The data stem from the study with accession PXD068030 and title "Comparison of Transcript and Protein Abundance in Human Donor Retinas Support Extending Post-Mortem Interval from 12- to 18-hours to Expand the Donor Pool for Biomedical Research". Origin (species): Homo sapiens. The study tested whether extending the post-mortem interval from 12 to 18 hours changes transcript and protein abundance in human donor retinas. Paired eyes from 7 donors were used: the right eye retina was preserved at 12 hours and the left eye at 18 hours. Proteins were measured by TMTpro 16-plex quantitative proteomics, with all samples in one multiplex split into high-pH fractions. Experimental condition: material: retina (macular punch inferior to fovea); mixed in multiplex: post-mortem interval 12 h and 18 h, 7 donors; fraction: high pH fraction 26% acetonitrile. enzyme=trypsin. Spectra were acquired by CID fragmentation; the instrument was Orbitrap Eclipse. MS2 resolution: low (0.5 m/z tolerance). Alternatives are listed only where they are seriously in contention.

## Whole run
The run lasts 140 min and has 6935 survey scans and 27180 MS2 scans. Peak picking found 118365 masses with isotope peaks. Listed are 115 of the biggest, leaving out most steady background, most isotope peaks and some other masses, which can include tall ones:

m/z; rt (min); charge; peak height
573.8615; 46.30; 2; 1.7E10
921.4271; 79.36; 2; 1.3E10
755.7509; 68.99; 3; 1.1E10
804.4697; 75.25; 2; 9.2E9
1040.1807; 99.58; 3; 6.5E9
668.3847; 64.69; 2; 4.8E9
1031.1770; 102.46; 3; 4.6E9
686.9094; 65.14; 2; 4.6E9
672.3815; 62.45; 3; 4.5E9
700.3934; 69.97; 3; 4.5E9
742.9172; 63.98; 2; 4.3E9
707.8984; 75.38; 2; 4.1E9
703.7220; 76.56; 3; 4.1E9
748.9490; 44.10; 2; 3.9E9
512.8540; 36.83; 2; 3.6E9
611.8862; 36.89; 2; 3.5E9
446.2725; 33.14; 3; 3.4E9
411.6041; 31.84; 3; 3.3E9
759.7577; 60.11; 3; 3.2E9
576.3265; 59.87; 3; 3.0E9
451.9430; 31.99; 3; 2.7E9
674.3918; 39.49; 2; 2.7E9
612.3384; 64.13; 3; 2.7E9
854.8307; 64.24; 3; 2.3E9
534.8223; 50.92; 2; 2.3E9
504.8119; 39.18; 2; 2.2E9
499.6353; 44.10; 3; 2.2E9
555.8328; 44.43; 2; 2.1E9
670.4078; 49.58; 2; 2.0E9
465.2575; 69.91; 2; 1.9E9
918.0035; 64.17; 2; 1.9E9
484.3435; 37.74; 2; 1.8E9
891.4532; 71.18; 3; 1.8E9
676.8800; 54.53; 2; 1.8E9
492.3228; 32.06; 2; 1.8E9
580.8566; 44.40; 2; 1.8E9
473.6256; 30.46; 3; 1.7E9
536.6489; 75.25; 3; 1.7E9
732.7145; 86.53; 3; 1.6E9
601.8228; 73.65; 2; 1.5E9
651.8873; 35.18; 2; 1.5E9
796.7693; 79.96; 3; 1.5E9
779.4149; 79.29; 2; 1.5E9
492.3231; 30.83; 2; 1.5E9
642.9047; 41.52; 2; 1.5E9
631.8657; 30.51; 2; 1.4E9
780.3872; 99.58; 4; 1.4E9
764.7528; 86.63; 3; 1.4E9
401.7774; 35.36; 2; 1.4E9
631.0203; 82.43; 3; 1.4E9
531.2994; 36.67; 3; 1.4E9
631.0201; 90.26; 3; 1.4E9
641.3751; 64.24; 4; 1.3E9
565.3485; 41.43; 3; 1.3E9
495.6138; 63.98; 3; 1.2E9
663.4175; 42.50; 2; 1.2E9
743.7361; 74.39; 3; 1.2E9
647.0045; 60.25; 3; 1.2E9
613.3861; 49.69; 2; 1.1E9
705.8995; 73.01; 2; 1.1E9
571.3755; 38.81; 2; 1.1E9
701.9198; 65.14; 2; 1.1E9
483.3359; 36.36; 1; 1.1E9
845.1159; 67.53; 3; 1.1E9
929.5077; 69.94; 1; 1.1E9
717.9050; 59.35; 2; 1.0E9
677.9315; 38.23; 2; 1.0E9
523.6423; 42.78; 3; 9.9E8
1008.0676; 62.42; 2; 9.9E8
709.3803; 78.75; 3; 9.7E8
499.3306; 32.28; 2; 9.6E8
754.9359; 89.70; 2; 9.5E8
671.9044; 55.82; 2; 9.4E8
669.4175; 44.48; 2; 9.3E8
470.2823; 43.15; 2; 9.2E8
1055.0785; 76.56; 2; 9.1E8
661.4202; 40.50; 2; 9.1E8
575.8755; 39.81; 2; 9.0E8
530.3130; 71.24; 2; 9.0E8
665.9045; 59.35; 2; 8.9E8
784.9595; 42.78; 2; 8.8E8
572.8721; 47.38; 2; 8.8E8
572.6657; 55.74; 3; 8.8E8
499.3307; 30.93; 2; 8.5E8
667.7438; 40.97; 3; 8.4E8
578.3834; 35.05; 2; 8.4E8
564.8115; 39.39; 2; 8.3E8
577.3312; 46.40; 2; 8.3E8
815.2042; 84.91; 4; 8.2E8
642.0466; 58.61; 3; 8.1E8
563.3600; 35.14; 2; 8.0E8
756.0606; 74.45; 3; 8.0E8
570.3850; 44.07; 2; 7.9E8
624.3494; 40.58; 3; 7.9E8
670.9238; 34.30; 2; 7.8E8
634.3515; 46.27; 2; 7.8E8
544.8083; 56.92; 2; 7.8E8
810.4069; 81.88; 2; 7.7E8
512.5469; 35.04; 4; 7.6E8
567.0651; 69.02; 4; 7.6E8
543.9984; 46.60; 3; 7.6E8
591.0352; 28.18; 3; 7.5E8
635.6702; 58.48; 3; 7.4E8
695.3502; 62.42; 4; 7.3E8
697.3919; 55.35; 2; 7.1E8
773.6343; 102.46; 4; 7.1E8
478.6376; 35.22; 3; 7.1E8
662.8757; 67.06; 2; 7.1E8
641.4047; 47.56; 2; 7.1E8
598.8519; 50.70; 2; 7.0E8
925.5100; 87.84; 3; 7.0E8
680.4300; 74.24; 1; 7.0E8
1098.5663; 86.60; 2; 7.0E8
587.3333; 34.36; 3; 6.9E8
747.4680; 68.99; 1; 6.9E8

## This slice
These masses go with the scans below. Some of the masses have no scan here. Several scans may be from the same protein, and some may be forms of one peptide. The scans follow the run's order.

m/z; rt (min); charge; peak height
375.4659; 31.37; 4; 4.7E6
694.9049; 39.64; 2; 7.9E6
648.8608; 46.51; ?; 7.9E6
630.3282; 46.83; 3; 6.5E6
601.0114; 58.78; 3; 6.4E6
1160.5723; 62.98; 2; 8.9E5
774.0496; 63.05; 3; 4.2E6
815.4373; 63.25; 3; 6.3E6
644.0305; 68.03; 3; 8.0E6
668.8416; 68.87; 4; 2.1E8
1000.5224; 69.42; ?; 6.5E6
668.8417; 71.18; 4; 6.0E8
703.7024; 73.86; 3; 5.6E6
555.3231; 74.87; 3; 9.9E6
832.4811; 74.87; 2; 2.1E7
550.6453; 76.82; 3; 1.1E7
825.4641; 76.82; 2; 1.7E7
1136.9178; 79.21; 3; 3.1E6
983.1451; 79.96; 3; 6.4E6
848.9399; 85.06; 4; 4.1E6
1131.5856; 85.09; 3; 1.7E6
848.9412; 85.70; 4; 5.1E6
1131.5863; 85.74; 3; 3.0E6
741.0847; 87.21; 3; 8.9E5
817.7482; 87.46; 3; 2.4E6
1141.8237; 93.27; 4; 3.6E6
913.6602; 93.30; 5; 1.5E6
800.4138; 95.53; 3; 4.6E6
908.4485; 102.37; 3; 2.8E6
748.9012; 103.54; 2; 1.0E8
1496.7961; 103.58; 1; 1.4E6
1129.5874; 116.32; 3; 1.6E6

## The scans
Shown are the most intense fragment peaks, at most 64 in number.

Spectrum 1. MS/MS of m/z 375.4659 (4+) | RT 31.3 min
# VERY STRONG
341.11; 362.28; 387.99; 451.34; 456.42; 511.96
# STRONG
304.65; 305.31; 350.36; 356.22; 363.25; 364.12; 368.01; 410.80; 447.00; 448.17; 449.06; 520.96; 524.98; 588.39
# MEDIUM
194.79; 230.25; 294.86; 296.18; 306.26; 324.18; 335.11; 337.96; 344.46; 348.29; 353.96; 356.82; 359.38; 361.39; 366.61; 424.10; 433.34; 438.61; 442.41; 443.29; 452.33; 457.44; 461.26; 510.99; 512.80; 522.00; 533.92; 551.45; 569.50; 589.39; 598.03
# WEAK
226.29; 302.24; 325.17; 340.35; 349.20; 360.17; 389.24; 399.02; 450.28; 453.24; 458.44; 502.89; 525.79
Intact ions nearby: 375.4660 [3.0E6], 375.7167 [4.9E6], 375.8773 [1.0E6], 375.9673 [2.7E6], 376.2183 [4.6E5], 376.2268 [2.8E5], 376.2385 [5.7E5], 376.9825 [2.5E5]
Peak annotations:
451.34,y1
387.99,y3(2+)
304.65,y4(3+)
520.96,y5(2+)
569.50,y6(2+)
362.28,b1
524.98,b6(2+)
350.36,b6(3+)
294.86,y2(2+) or b3(2+)
456.42,y4(2+) or b5(2+)
588.39,y2 or b3
452.33,y1+i
Peptide: (+304.21)-GPEHWHK(+304.21)
Posterior probability: 98%
Source protein: Carbonic anhydrase 2 (CA2, P00918)

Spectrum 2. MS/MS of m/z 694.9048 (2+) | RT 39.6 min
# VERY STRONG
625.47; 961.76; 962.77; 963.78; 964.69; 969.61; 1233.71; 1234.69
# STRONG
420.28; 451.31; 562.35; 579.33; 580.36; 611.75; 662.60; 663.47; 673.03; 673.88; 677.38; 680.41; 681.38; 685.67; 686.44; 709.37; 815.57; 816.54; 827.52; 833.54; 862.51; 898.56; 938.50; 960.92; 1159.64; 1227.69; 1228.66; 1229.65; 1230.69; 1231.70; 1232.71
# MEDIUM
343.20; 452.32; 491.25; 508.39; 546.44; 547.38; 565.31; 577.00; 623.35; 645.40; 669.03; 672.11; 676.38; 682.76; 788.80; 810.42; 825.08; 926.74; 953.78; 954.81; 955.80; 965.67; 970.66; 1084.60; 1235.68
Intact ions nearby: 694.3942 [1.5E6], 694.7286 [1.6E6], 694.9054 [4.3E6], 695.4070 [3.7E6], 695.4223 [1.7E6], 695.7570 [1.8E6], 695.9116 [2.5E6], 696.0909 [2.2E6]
Peak annotations:
451.31,y1
579.33,y2
680.41,y3
827.52,y4
898.56,y5
969.61,y6
420.28,b1
491.25,b2
562.35,b3
709.37,b4
810.42,b5
938.50,b6
685.67,p-18(2+)
452.32,y1+i
681.38,y3+i
970.66,y6+i
Peptide: (+304.21)-DAAFTQK(+304.21)
Posterior probability: 99%
Source protein: Complexin-4 (CPLX4, Q7Z7G2)

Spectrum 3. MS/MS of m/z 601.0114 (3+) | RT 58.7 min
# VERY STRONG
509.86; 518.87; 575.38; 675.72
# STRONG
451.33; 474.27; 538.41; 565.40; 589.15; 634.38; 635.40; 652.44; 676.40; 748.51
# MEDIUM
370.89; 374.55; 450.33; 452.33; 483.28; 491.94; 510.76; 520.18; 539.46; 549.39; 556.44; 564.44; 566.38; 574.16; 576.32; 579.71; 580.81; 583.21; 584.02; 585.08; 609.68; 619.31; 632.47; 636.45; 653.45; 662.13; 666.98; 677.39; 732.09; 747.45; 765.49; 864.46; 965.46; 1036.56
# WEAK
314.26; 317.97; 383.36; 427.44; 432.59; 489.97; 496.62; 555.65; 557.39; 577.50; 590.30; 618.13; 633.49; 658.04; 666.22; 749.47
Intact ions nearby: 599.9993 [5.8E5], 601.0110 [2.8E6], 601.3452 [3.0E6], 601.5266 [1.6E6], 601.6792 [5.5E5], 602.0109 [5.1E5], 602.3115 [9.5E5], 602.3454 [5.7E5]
Peak annotations:
451.33,y1
538.41,y2
652.44,y3
765.49,y4
864.46,b5
965.46,b6
483.28,b6(2+)
1036.56,b7
518.87,b7(2+)
575.38,b8(2+)
675.72,b10(2+)
634.38,y3-18
635.40,y3-17
747.45,y4-18
748.51,y4-17
474.27,b6-18(2+)
509.86,b7-18(2+)
452.33,y1+i
539.46,y2+i
636.45,y3-17+i
653.45,y3+i
749.47,y4-17+i
Peptide: (+304.21)-DTTLETALNSK(+304.21)
Posterior probability: 99%
Source protein: SWI/SNF-related matrix-associated actin-dependent regulator of chromatin subfamily A member 2 (SMARCA2, P51531)

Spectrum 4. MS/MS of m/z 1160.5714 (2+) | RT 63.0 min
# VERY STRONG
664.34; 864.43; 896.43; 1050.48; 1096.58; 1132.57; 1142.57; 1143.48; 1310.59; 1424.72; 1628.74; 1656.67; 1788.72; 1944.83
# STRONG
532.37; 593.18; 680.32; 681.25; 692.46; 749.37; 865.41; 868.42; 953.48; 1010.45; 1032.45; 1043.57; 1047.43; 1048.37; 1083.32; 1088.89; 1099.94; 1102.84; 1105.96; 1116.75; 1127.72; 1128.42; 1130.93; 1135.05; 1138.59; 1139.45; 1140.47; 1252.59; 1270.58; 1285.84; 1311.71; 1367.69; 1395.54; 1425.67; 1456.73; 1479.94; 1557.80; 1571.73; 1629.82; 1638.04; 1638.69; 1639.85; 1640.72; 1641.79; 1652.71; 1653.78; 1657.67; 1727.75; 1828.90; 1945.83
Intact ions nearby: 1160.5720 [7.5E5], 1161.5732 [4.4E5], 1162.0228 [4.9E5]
Peak annotations:
593.18,y5
664.34,y6
864.43,y8
1050.48,y10
1310.59,y12
1367.69,y13
1424.72,y14
1571.73,y15
1628.74,y16
1788.72,y17
1944.83,y19
532.37,b3
692.46,b4
749.37,b5
896.43,b6
953.48,b7
1010.45,b8
1270.58,b10
1456.73,b12
1557.80,b13
1656.67,b14
1727.75,b15
1828.90,b16
1032.45,y10-18
1252.59,b10-18
1638.69,b14-18
868.42,a6
865.41,y8+i
1311.71,y12+i
1425.67,y14+i
1629.82,y16+i
1639.85,b14-18+i
1657.67,b14+i
1945.83,y19+i
Peptide: (+304.21)-AGVC(+57.02)GFGGPYGETVATGPYR
Posterior probability: 99%
Source protein: Constitutive coactivator of PPAR-gamma-like protein 1 (FAM120A, Q9NZB2)

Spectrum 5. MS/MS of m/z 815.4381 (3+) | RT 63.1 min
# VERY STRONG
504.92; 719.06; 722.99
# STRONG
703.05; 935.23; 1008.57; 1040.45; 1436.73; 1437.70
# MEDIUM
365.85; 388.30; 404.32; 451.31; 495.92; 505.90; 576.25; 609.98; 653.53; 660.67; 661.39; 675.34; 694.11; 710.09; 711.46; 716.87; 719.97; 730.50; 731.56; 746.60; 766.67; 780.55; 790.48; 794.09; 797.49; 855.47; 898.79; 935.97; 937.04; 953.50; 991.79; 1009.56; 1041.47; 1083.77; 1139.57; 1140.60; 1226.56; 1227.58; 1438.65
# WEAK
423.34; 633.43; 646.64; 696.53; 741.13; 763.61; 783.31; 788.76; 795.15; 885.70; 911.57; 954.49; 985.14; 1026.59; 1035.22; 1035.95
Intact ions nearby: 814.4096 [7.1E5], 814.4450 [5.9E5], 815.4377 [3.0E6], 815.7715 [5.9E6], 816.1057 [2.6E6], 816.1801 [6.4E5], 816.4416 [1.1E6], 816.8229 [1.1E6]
Peak annotations:
675.34,y6
790.48,y7
953.50,y8
1040.45,y9
1139.57,y10
1226.56,y11
1436.73,y13
719.06,y13(2+)
935.23,y14(2+)
991.79,y15(2+)
1035.22,y16(2+)
1083.77,y17(2+)
722.99,y17(3+)
576.25,b5
1008.57,b6
504.92,b6(2+)
609.98,b8(2+)
653.53,b9(2+)
703.05,b10(2+)
746.60,b11(2+)
885.70,b13(2+)
985.14,b15(2+)
954.49,y8+i
1009.56,b6+i
1041.47,y9+i
1140.60,y10+i
1227.58,y11+i
1437.70,y13+i
Peptide: YDPSLK(+304.21)PLSVSYDQATSLR
Posterior probability: 99%
Source protein: Carbonic anhydrase 2 (CA2, P00918)

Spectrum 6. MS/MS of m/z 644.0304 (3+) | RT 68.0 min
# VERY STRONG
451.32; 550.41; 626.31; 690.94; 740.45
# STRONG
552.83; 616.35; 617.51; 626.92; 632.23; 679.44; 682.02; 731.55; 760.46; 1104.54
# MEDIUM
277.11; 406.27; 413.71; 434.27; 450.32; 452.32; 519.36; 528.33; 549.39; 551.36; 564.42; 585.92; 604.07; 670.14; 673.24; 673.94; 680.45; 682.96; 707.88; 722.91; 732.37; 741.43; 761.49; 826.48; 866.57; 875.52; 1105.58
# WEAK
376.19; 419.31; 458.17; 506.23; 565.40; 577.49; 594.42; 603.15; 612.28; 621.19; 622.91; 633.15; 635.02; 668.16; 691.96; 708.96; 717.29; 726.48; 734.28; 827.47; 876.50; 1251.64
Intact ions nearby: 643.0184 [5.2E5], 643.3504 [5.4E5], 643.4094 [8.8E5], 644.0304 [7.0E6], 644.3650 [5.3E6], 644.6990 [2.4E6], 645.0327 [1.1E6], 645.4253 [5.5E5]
Peak annotations:
451.32,y1
550.41,y2
679.44,y3
826.48,y4
413.71,y4(2+)
528.33,y6(2+)
585.92,y7(2+)
406.27,b1
519.36,b2
760.46,b4
875.52,b5
1104.54,b7
552.83,b7(2+)
1251.64,b8
626.31,b8(2+)
690.94,b9(2+)
740.45,b10(2+)
434.27,y1-17
682.02,b9-18(2+)
731.55,b10-18(2+)
452.32,y1+i
551.36,y2+i
680.45,y3+i
761.49,b4+i
827.47,y4+i
876.50,b5+i
1105.58,b7+i
Peptide: (+304.21)-TLQLDNN(+0.98)FEVK(+304.21)
Posterior probability: 60%
Not ruled out: (+304.21)-TLQLDN(+0.98)NFEVK(+304.21) (40%)
The peaks do not settle the modification site.
Source protein: Pre-mRNA-processing factor 19 (PRPF19, Q9UMS4)

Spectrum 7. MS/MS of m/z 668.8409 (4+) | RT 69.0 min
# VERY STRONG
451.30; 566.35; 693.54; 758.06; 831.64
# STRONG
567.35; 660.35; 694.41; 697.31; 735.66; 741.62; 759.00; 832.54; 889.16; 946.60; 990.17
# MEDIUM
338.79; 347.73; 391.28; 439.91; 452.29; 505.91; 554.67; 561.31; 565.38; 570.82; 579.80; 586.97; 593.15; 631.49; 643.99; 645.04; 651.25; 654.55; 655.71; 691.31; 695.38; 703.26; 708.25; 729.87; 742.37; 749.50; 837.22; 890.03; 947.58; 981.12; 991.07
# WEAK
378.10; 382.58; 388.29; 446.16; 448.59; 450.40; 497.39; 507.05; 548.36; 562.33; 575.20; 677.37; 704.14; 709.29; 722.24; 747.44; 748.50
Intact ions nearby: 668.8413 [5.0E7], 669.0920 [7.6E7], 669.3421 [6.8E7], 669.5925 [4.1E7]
Peak annotations:
451.30,y1
566.35,y2
586.97,b8(2+)
643.99,b9(2+)
693.54,b10(2+)
758.06,b11(2+)
831.64,b12(2+)
889.16,b13(2+)
946.60,b14(2+)
990.17,b15(2+)
548.36,y2-18
452.29,y1+i
567.35,y2+i
Peptide: (+304.21)-ILNN(+0.98)GHAFNVEFDDSQDK(+304.21)
Posterior probability: 75%
Not ruled out: (+304.21)-ILN(+0.98)NGHAFNVEFDDSQDK(+304.21) (10%); (+304.21)-ILNNGHAFN(+0.98)VEFDDSQDK(+304.21) (10%)
The peaks do not settle the modification site.
Source protein: Carbonic anhydrase 2 (CA2, P00918)

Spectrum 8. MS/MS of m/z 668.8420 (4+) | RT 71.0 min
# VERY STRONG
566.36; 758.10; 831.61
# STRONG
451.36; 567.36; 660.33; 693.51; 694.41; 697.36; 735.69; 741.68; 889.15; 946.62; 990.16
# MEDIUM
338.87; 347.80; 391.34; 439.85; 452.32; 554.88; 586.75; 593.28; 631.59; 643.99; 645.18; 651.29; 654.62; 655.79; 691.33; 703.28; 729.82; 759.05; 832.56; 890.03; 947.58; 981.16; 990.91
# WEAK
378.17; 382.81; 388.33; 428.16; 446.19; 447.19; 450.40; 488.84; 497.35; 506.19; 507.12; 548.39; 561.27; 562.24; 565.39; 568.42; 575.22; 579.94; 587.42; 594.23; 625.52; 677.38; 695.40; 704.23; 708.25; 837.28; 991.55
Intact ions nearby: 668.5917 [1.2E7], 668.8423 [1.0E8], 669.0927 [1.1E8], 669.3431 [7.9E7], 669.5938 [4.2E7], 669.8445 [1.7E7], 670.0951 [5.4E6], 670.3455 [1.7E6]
Peak annotations:
451.36,y1
566.36,y2
643.99,b9(2+)
693.51,b10(2+)
758.10,b11(2+)
831.61,b12(2+)
889.15,b13(2+)
946.62,b14(2+)
990.16,b15(2+)
548.39,y2-18
452.32,y1+i
567.36,y2+i
Peptide: (+304.21)-ILNN(+0.98)GHAFNVEFDDSQDK(+304.21)
Posterior probability: 80%
Not ruled out: (+304.21)-ILNNGHAFN(+0.98)VEFDDSQDK(+304.21) (10%); (+304.21)-ILN(+0.98)NGHAFNVEFDDSQDK(+304.21) (5%)
The peaks do not settle the modification site.
Source protein: Carbonic anhydrase 2 (CA2, P00918)

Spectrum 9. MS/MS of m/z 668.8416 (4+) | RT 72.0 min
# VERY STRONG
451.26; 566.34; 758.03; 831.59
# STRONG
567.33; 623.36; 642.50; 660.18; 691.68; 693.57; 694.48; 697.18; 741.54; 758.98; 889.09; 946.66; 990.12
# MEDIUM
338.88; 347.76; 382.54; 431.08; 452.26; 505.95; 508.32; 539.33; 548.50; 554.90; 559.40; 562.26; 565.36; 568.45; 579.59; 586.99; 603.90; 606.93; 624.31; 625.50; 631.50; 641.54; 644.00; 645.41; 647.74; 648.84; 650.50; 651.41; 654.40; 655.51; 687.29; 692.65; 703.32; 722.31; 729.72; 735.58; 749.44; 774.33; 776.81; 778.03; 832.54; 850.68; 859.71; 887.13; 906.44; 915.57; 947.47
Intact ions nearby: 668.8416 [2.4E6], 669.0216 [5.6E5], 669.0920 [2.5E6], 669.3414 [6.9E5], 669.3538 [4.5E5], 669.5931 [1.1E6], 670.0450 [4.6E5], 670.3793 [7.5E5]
Peak annotations:
451.26,y1
566.34,y2
645.41,b3
644.00,b9(2+)
693.57,b10(2+)
758.03,b11(2+)
831.59,b12(2+)
889.09,b13(2+)
946.66,b14(2+)
990.12,b15(2+)
452.26,y1+i
567.33,y2+i
Peptide: (+304.21)-ILNN(+0.98)GHAFNVEFDDSQDK(+304.21)
Posterior probability: 80%
Not ruled out: (+304.21)-ILNNGHAFN(+0.98)VEFDDSQDK(+304.21) (10%)
The peaks do not settle the modification site.
Source protein: Carbonic anhydrase 2 (CA2, P00918)

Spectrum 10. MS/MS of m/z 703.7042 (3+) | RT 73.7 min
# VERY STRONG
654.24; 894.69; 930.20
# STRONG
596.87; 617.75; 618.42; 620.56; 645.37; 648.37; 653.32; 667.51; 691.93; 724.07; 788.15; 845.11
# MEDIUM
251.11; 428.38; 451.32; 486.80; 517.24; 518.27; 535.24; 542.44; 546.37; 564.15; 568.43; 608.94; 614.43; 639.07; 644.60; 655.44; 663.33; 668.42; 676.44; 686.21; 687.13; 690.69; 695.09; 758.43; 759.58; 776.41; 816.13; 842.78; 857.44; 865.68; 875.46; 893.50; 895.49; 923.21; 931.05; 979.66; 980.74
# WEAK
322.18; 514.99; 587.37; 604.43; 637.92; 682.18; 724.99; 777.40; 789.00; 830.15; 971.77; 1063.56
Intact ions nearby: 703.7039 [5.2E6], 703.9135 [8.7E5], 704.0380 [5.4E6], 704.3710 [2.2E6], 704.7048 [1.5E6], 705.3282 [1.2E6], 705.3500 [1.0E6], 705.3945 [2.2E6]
Peak annotations:
251.11,y2
322.18,y3
535.24,y5
663.33,y6
776.41,y7
875.46,y8
486.80,b6(2+)
568.43,b7(2+)
617.75,b8(2+)
667.51,b9(2+)
724.07,b10(2+)
788.15,b11(2+)
845.11,b12(2+)
894.69,b13(2+)
930.20,b14(2+)
980.74,b15(2+)
517.24,y5-18
645.37,y6-18
758.43,y7-18
777.40,y7+i
Peptide: (+304.21)-SHSEVQYVVLQNVATM
Posterior probability: 99%
Source protein: AP-3 complex subunit beta-2 (AP3B2, Q13367)

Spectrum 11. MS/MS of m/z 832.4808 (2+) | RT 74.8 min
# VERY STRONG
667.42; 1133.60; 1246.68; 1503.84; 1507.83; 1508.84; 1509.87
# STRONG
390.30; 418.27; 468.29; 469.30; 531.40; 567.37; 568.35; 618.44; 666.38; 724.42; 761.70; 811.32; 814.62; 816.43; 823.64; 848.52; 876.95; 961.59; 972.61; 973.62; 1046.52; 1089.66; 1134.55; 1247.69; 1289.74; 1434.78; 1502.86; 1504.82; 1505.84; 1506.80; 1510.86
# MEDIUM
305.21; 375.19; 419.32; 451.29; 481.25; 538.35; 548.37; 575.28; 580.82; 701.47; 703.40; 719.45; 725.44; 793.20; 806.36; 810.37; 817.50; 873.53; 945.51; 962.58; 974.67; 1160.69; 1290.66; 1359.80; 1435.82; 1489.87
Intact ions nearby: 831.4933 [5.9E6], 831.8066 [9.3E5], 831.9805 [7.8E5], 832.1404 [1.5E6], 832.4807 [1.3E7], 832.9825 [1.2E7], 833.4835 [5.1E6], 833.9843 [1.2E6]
Peak annotations:
375.19,y3
575.28,y5
703.40,y6
816.43,y7
945.51,y8
1046.52,y9
1133.60,y10
567.37,y10(2+)
1246.68,y11
418.27,b1
531.40,b2
618.44,b3
719.45,b4
848.52,b5
961.59,b6
1089.66,b7
1160.69,b8
1289.74,b9
1489.87,b11
701.47,b4-18
390.30,a1
823.64,p-18(2+)
419.32,b1+i
817.50,y7+i
962.58,b6+i
1134.55,y10+i
1247.69,y11+i
1290.66,b9+i
Peptide: (+304.21)-LLSTELQAELSR
Posterior probability: 99%
Source protein: Protein canopy homolog 4 (CNPY4, Q8N129)

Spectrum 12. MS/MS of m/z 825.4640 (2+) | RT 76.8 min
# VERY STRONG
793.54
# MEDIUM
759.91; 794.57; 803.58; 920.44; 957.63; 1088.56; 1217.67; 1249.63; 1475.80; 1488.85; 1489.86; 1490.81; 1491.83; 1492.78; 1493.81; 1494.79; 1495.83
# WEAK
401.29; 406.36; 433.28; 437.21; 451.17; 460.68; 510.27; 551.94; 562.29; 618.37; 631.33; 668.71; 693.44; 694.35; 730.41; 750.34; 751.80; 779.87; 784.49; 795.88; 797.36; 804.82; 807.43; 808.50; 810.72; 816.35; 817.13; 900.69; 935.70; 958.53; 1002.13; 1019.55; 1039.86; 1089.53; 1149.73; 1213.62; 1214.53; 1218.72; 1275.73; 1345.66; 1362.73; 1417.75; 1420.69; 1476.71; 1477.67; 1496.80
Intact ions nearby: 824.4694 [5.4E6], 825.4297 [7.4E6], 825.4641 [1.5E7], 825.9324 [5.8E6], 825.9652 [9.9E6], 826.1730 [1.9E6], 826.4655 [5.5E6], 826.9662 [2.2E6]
Peak annotations:
401.29,y3
631.33,y5
730.41,y6
957.63,y9
1088.56,y10
1217.67,y11
433.28,b1
562.29,b2
693.44,b3
750.34,b4
807.43,b5
920.44,b6
1019.55,b7
1249.63,b9
1362.73,b10
1475.80,b11
694.35,b3+i
958.53,y9+i
1089.53,y10+i
1218.72,y11+i
1476.71,b11+i
Peptide: (+304.21)-QEMGGIVTELIR
Posterior probability: 99%
Source protein: CD82 antigen (CD82, P27701)

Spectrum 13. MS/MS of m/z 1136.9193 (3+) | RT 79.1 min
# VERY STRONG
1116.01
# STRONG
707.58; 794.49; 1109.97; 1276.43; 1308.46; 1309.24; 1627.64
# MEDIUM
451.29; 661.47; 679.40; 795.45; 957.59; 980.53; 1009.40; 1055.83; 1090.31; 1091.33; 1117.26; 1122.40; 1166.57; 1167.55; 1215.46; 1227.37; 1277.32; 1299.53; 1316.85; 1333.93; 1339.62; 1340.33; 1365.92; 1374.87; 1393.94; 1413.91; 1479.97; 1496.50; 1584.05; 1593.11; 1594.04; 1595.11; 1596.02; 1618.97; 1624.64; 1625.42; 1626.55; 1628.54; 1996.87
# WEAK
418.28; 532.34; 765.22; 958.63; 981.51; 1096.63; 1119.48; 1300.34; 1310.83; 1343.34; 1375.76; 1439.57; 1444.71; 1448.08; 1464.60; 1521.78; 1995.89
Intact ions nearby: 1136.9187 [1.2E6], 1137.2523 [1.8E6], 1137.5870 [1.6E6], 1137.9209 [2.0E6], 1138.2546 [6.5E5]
Peak annotations:
451.29,y1
661.47,y3
957.59,y6
1413.91,y9
707.58,y9(2+)
1308.46,y20(2+)
1496.50,y23(2+)
418.28,b1
532.34,b2
679.40,b3
794.49,b4
980.53,b6
1166.57,b8
1521.78,b11
1995.89,b15
1310.83,b20(2+)
1374.87,b21(2+)
1479.97,b23(2+)
1096.63,y7-17
795.45,b4+i
958.63,y6+i
981.51,b6+i
1167.55,b8+i
1996.87,b15+i
Peptide: (+304.21)-LNFN(+0.98)GEGEPEELM(+15.99)VDNWRPAQPLK(+304.21)
Posterior probability: 98%
Source protein: Carbonic anhydrase 2 (CA2, P00918)

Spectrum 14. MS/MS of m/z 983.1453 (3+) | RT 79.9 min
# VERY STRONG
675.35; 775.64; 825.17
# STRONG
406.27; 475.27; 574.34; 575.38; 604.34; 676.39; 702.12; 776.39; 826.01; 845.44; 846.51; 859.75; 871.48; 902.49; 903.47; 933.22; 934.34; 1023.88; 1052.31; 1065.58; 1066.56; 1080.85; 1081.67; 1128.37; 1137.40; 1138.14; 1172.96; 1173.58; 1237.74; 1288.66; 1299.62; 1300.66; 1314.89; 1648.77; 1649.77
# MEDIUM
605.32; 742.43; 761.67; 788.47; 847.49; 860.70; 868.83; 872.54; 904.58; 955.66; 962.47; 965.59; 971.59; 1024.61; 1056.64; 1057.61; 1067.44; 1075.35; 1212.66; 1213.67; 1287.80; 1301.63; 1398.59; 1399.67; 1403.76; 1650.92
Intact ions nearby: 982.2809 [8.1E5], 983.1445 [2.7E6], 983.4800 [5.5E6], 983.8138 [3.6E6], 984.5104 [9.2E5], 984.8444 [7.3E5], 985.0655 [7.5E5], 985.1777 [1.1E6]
Peak annotations:
475.27,y4
604.34,y5
675.35,y6
788.47,y7
845.44,y8
902.49,y9
1065.58,y10
1212.66,y11
1299.62,y12
1398.59,y13
406.27,b1
574.34,b3
742.43,b5
871.48,b6
1056.64,b8
775.64,b12(2+)
1648.77,b13
825.17,b13(2+)
868.83,b14(2+)
1023.88,b16(2+)
1052.31,b17(2+)
1080.85,b18(2+)
1137.40,b19(2+)
1172.96,b20(2+)
1287.80,b22(2+)
933.22,b15-18(2+)
575.38,b3+i
605.32,y5+i
676.39,y6+i
846.51,y8+i
872.54,b6+i
1066.56,y10+i
1399.67,y13+i
1649.77,b13+i
Peptide: (+304.21)-TPAPAEGQC(+57.02)ADFVSFYGGLAETAQR
Posterior probability: 99%
Source protein: Malonyl-CoA decarboxylase, mitochondrial (MLYCD, O95822)

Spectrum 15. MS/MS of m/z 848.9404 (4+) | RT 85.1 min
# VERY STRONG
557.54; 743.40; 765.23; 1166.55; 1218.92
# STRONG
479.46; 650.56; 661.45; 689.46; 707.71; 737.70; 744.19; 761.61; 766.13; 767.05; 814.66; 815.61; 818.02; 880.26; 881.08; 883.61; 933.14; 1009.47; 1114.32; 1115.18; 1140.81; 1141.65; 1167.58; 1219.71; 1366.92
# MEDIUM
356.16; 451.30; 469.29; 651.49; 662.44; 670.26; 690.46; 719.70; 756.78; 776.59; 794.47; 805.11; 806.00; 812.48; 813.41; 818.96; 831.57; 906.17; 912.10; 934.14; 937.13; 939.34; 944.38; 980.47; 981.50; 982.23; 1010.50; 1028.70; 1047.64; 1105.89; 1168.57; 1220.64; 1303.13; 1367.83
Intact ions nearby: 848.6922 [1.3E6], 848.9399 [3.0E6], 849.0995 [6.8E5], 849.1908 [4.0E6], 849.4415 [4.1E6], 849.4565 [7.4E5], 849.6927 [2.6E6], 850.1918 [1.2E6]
Compared with scan 13, this peptide measures about 16.00 Da lighter. Shared peaks include scan 13's b4, b6, b8, y1, y3 and y9(2+). Shifted by that mass, divided by the ion's charge: scan 13's b21(2+) to 1366.92.
Peak annotations:
451.30,y1
661.45,y3
479.46,y6(2+)
557.54,y7(2+)
650.56,y8(2+)
707.71,y9(2+)
765.23,y10(2+)
814.66,y11(2+)
880.26,y12(2+)
1114.32,y16(2+)
743.40,y16(3+)
794.47,b4
980.47,b6
1166.55,b8
818.02,b12(2+)
883.61,b13(2+)
933.14,b14(2+)
1047.64,b16(2+)
1140.81,b17(2+)
1218.92,b18(2+)
1366.92,b21(2+)
776.59,b4-18
981.50,b15-18(2+)
662.44,y3+i
1167.58,b8+i
Peptide: (+304.21)-LNFN(+0.98)GEGEPEELMVDNWRPAQPLK(+304.21)
Posterior probability: 85%
Not ruled out: (+304.21)-LN(+0.98)FNGEGEPEELMVDNWRPAQPLK(+304.21) (10%)
The peaks do not settle the modification site.
Source protein: Carbonic anhydrase 2 (CA2, P00918)

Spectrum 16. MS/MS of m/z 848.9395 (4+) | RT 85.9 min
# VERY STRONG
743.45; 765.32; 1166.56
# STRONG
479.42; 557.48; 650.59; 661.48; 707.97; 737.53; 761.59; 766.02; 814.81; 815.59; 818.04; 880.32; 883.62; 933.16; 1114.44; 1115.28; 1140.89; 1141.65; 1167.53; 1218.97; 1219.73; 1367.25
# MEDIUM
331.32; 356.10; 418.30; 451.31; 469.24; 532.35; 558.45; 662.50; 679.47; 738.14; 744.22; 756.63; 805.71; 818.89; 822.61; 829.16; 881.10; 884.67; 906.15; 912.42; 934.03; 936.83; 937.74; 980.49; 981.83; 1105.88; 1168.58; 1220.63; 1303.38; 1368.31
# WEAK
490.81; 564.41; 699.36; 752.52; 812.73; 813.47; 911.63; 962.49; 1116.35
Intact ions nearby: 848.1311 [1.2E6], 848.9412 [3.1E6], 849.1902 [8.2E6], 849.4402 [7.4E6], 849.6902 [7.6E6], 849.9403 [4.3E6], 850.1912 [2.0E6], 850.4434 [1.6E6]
Same precursor as scan 15. Recurring here: scan 15's y6(2+), y7(2+), y8(2+), y10(2+), y11(2+), y12(2+), y16(2+) and y16(3+).
Peak annotations:
451.31,y1
564.41,y2
661.48,y3
479.42,y6(2+)
557.48,y7(2+)
650.59,y8(2+)
765.32,y10(2+)
814.81,y11(2+)
880.32,y12(2+)
936.83,y13(2+)
1114.44,y16(2+)
743.45,y16(3+)
418.30,b1
532.35,b2
679.47,b3
980.49,b6
1166.56,b8
761.59,b11(2+)
818.04,b12(2+)
883.62,b13(2+)
933.16,b14(2+)
1140.89,b17(2+)
1218.97,b18(2+)
962.49,b6-18
662.50,y3+i
1167.53,b8+i
Peptide: (+304.21)-LNFN(+0.98)GEGEPEELMVDNWRPAQPLK(+304.21)
Posterior probability: 90%
Source protein: Carbonic anhydrase 2 (CA2, P00918)

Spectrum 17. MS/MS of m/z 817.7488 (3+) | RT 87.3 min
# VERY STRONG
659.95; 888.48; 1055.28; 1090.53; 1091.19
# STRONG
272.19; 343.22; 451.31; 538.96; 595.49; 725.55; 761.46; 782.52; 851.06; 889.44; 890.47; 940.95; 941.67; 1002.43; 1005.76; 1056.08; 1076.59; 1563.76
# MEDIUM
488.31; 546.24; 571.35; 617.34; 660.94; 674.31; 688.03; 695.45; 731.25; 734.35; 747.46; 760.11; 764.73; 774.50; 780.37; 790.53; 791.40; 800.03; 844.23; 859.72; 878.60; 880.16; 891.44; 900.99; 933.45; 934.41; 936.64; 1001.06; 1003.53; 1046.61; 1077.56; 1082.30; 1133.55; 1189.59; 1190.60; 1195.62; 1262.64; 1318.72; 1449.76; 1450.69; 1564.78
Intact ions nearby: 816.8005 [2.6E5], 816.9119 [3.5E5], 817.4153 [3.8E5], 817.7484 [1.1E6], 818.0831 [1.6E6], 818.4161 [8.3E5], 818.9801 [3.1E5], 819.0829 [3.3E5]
Peak annotations:
272.19,y2
343.22,y3
571.35,y5
734.35,y6
791.40,y7
888.48,y8
1002.43,y9
1133.55,y10
1262.64,y11
890.47,b6
1076.59,b7
538.96,b7(2+)
1189.59,b8
595.49,b8(2+)
1318.72,b9
659.95,b9(2+)
1449.76,b10
725.55,b10(2+)
1563.76,b11
782.52,b11(2+)
859.72,b13(2+)
940.95,b14(2+)
1005.76,b15(2+)
1055.28,b16(2+)
1090.53,b17(2+)
889.44,y8+i
891.44,b6+i
1003.53,y9+i
1077.56,b7+i
1190.60,b8+i
1450.69,b10+i
1564.78,b11+i
Peptide: (+304.21)-ASQLDAWLEMNPGYEVAPR
Posterior probability: 99%
Source protein: SWI/SNF-related matrix-associated actin-dependent regulator of chromatin subfamily A member 2 (SMARCA2, P51531)

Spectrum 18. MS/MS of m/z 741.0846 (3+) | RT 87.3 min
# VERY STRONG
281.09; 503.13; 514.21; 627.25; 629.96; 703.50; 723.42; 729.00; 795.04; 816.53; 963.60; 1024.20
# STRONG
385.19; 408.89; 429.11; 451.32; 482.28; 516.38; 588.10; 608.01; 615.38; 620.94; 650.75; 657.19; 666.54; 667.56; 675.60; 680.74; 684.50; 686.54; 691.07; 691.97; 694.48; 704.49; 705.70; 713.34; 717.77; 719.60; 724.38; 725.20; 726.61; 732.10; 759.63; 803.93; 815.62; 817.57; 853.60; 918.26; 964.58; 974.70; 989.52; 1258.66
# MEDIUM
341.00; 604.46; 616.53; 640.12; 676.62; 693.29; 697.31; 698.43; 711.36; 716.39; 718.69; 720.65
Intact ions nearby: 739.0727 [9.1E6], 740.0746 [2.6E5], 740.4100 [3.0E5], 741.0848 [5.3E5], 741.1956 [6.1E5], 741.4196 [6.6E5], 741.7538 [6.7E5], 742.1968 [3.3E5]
Peak annotations:
516.38,y4
615.38,y5
686.54,y6
989.52,y9
1258.66,y12
629.96,y12(2+)
604.46,b3
816.53,b5
963.60,b6
717.77,b11(2+)
803.93,b13(2+)
853.60,b14(2+)
918.26,b15(2+)
974.70,b16(2+)
1024.20,b17(2+)
608.01,b9-18(2+)
795.04,b13-18(2+)
703.50,b4 or y13(2+)
759.63,b12-18(2+) or y14(2+)
817.57,b5+i
964.58,b6+i
Peptide: (+304.21)-VAEVIFPTADSTAVELVR
Posterior probability: 90%
Source protein: RIMS-binding protein 2 (RIMBP2, O15034)

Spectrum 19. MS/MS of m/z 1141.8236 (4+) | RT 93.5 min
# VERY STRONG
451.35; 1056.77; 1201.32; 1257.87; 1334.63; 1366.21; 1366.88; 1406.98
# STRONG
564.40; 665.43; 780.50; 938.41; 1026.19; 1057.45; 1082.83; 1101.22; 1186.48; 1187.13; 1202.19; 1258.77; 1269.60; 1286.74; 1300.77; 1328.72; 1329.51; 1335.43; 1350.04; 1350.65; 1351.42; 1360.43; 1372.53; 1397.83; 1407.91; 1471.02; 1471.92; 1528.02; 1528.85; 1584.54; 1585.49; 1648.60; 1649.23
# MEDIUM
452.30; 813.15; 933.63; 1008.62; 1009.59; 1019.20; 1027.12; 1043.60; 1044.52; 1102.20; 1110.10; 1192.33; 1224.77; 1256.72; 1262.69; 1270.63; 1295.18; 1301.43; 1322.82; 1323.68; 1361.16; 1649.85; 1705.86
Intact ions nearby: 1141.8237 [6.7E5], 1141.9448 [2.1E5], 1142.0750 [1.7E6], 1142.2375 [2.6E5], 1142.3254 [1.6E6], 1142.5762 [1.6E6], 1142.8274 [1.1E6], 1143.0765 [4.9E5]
Peak annotations:
451.35,y1
564.40,y2
665.43,y3
780.50,y4
1008.62,y6
1269.60,y8
813.15,y11(2+)
933.63,y13(2+)
1026.19,y15(2+)
1082.83,y16(2+)
1043.60,b12(2+)
1101.22,b13(2+)
1201.32,b15(2+)
1257.87,b16(2+)
1350.65,b18(2+)
1406.98,b19(2+)
1471.02,b20(2+)
1528.02,b21(2+)
1584.54,b22(2+)
1648.60,b23(2+)
1262.69,y27(3+) or b8-18
1397.83,y9 or b19-18(2+)
452.30,y1+i
1009.59,y6+i
1270.63,y8+i
Peptide: (+304.21)-MVDEDQEEEEDK(+304.21)DSILGQIQNLQNM(+15.99)DLDTIK(+304.21)
Posterior probability: 99%
Source protein: Complexin-4 (CPLX4, Q7Z7G2)

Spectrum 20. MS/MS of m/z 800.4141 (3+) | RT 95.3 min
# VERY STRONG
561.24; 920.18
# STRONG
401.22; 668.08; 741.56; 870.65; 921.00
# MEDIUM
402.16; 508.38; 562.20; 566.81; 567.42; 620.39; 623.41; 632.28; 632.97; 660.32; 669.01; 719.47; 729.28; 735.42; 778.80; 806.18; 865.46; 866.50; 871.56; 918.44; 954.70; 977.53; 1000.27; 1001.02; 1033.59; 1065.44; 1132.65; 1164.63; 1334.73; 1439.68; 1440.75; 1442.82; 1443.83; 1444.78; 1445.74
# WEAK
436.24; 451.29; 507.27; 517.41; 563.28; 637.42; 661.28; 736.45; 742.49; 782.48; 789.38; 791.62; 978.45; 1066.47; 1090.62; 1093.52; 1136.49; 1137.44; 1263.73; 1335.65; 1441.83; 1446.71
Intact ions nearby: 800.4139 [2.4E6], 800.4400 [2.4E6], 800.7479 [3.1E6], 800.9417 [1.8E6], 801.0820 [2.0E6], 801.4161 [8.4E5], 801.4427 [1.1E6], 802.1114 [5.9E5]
Peak annotations:
401.22,y3
561.24,y4
660.32,y5
789.38,y6
918.44,y7
1065.44,y8
1136.49,y9
507.27,b2
620.39,b3
719.47,b4
1033.59,b8
1132.65,b9
566.81,b9(2+)
1263.73,b10
632.28,b10(2+)
1334.73,b11
668.08,b11(2+)
741.56,b12(2+)
870.65,b14(2+)
920.18,b15(2+)
1000.27,b16(2+)
402.16,y3+i
562.20,y4+i
661.28,y5+i
1066.47,y8+i
1137.44,y9+i
1335.65,b11+i
Peptide: (+304.21)-TTLVAGSVVMAFEEVC(+57.02)PER
Posterior probability: 99%
Source protein: AP-3 complex subunit beta-2 (AP3B2, Q13367)

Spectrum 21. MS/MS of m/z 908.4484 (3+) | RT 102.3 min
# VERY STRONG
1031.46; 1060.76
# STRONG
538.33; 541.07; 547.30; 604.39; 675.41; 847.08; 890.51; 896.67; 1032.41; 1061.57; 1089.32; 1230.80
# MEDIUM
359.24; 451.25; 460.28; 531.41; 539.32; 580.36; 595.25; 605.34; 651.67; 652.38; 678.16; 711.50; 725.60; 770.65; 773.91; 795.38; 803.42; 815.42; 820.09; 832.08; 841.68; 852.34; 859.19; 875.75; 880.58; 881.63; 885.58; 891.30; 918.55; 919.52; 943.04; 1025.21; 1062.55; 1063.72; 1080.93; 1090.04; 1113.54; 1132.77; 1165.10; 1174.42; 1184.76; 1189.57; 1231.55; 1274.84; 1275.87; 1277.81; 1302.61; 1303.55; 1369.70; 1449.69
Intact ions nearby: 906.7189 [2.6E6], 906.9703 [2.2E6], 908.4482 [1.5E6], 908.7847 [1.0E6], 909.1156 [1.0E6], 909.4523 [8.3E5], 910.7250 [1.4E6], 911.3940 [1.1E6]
Peak annotations:
359.24,y3
460.28,y4
547.30,y5
604.39,y6
675.41,y7
803.42,y8
918.55,y9
1031.46,y10
711.50,y13(2+)
832.08,y15(2+)
652.38,b3
815.42,b4
531.41,b6(2+)
1189.57,b7
595.25,b7(2+)
1302.61,b8
1449.69,b9
847.08,b11(2+)
1025.21,b14(2+)
1060.76,b15(2+)
1089.32,b16(2+)
1132.77,b17(2+)
1230.80,b19-18(2+)
605.34,y6+i
919.52,y9+i
1032.41,y10+i
1303.55,b8+i
Peptide: (+304.21)-AFEYN(+0.98)MQIFNELDQAGSTLAR
Posterior probability: 95%
Source protein: Heme oxygenase 2 (HMOX2, P30519)

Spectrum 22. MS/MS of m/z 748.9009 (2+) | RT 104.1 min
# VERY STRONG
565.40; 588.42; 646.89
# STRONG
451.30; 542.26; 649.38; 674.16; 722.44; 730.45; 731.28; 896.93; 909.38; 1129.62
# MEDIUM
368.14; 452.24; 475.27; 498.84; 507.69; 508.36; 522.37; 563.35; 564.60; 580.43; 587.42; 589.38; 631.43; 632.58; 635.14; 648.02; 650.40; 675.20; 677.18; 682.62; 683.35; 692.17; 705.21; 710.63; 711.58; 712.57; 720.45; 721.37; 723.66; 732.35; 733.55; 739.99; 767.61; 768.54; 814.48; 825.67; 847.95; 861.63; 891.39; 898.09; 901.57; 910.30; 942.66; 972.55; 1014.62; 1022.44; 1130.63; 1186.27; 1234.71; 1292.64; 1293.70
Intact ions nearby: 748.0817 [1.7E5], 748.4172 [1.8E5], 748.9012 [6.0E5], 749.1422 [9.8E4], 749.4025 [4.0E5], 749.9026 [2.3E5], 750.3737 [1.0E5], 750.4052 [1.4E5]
Peak annotations:
368.14,y2
683.35,y5
909.38,y7
1022.44,y8
475.27,b2
588.42,b3
814.48,b5
901.57,b6
1014.62,b7
1129.62,b8
1292.64,b9
891.39,y7-18
739.99,p-18(2+)
589.38,b3+i
910.30,y7+i
1130.63,b8+i
1293.70,b9+i
Peptide: (+304.21)-GLLPESLDYW
Posterior probability: 99%
Source protein: Carbonic anhydrase 2 (CA2, P00918)

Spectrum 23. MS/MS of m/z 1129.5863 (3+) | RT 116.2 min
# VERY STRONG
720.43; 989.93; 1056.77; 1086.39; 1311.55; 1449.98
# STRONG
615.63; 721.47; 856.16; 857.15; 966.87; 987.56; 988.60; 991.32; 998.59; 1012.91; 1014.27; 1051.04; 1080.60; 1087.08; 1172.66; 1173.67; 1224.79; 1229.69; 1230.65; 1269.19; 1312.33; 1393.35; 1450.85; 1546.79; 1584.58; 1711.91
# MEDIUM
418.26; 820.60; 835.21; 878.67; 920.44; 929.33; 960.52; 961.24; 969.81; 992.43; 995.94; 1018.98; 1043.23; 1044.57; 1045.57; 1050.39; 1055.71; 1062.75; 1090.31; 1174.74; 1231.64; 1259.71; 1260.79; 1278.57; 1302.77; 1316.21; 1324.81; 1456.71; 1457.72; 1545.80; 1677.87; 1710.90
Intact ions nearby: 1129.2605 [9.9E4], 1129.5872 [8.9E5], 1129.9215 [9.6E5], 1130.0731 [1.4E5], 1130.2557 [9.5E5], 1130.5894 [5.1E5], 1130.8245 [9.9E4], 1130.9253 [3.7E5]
Peak annotations:
418.26,b1
720.43,b5
987.56,b8
1044.57,b9
1172.66,b10
1229.69,b11
820.60,b15(2+)
1710.90,b16
856.16,b16(2+)
989.93,b19(2+)
1311.55,b25(2+)
721.47,b5+i
988.60,b8+i
1173.67,b10+i
1230.65,b11+i
1711.91,b16+i
Peptide: (+304.21)-LGGGMPGLGQGPPTDAPAVDTAEQVYISSLAL
Posterior probability: 60%
Not ruled out: another sequence or form (40%)
Source protein: 26S proteasome non-ATPase regulatory subunit 14 (PSMD14, O00487), if the peptide is right

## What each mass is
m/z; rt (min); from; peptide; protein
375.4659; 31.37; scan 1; (+304.21)-GPEHWHK(+304.21); CA2
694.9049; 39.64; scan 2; (+304.21)-DAAFTQK(+304.21); CPLX4
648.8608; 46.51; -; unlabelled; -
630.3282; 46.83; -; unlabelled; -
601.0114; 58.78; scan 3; (+304.21)-DTTLETALNSK(+304.21); SMARCA2
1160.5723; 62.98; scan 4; (+304.21)-AGVC(+57.02)GFGGPYGETVATGPYR; FAM120A
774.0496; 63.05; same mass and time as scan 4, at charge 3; (+304.21)-AGVC(+57.02)GFGGPYGETVATGPYR; FAM120A
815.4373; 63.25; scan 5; YDPSLK(+304.21)PLSVSYDQATSLR; CA2
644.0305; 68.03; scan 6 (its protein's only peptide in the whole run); (+304.21)-TLQLDNN(+0.98)FEVK(+304.21) (site uncertain); PRPF19 (rests on one peptide)
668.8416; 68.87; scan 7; (+304.21)-ILNN(+0.98)GHAFNVEFDDSQDK(+304.21) (site uncertain); CA2
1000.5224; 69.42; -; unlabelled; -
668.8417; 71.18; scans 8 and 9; (+304.21)-ILNN(+0.98)GHAFNVEFDDSQDK(+304.21) (site uncertain); CA2
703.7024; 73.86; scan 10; (+304.21)-SHSEVQYVVLQNVATM; AP3B2
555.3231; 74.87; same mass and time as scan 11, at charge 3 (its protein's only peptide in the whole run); (+304.21)-LLSTELQAELSR; CNPY4 (rests on one peptide)
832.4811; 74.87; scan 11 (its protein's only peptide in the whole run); (+304.21)-LLSTELQAELSR; CNPY4 (rests on one peptide)
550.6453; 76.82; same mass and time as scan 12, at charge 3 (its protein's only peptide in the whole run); (+304.21)-QEMGGIVTELIR; CD82 (rests on one peptide)
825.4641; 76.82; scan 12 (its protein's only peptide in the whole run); (+304.21)-QEMGGIVTELIR; CD82 (rests on one peptide)
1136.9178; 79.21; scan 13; (+304.21)-LNFN(+0.98)GEGEPEELM(+15.99)VDNWRPAQPLK(+304.21); CA2
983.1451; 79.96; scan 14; (+304.21)-TPAPAEGQC(+57.02)ADFVSFYGGLAETAQR; MLYCD
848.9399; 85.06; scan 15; (+304.21)-LNFN(+0.98)GEGEPEELMVDNWRPAQPLK(+304.21) (site uncertain); CA2
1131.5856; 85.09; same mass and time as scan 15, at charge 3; (+304.21)-LNFN(+0.98)GEGEPEELMVDNWRPAQPLK(+304.21) (site uncertain); CA2
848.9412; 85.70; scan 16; (+304.21)-LNFN(+0.98)GEGEPEELMVDNWRPAQPLK(+304.21); CA2
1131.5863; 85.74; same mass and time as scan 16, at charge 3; (+304.21)-LNFN(+0.98)GEGEPEELMVDNWRPAQPLK(+304.21); CA2
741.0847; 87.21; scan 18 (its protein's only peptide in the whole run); (+304.21)-VAEVIFPTADSTAVELVR; RIMBP2 (rests on one peptide)
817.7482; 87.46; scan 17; (+304.21)-ASQLDAWLEMNPGYEVAPR; SMARCA2
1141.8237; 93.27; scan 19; (+304.21)-MVDEDQEEEEDK(+304.21)DSILGQIQNLQNM(+15.99)DLDTIK(+304.21); CPLX4
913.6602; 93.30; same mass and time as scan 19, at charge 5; (+304.21)-MVDEDQEEEEDK(+304.21)DSILGQIQNLQNM(+15.99)DLDTIK(+304.21); CPLX4
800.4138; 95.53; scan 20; (+304.21)-TTLVAGSVVMAFEEVC(+57.02)PER; AP3B2
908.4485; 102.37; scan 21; (+304.21)-AFEYN(+0.98)MQIFNELDQAGSTLAR; HMOX2
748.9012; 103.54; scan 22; (+304.21)-GLLPESLDYW; CA2
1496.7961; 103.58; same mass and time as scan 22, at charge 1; (+304.21)-GLLPESLDYW; CA2
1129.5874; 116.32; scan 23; (+304.21)-LGGGMPGLGQGPPTDAPAVDTAEQVYISSLAL (uncertain); PSMD14, if the peptide is right

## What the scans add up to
- Scans 1, 5, 7, 8, 9, 13, 15, 16 and 22: 5 peptides of Carbonic anhydrase 2 (CA2, P00918). These scans cover residues 12-18, 40-76, 182-191 and 228-251 of its 260 residues.
- Scans 2 and 19: 2 peptides of Complexin-4 (CPLX4, Q7Z7G2). These scans cover residues 60-66 and 109-139 of its 160 residues.
- Scans 3 and 17: 2 peptides of SWI/SNF-related matrix-associated actin-dependent regulator of chromatin subfamily A member 2 (SMARCA2, P51531). These scans cover residues 403-413 and 614-632 of its 1590 residues.
- Scans 10 and 20: 2 peptides of AP-3 complex subunit beta-2 (AP3B2, Q13367). These scans cover residues 195-213 and 350-365 of its 1082 residues.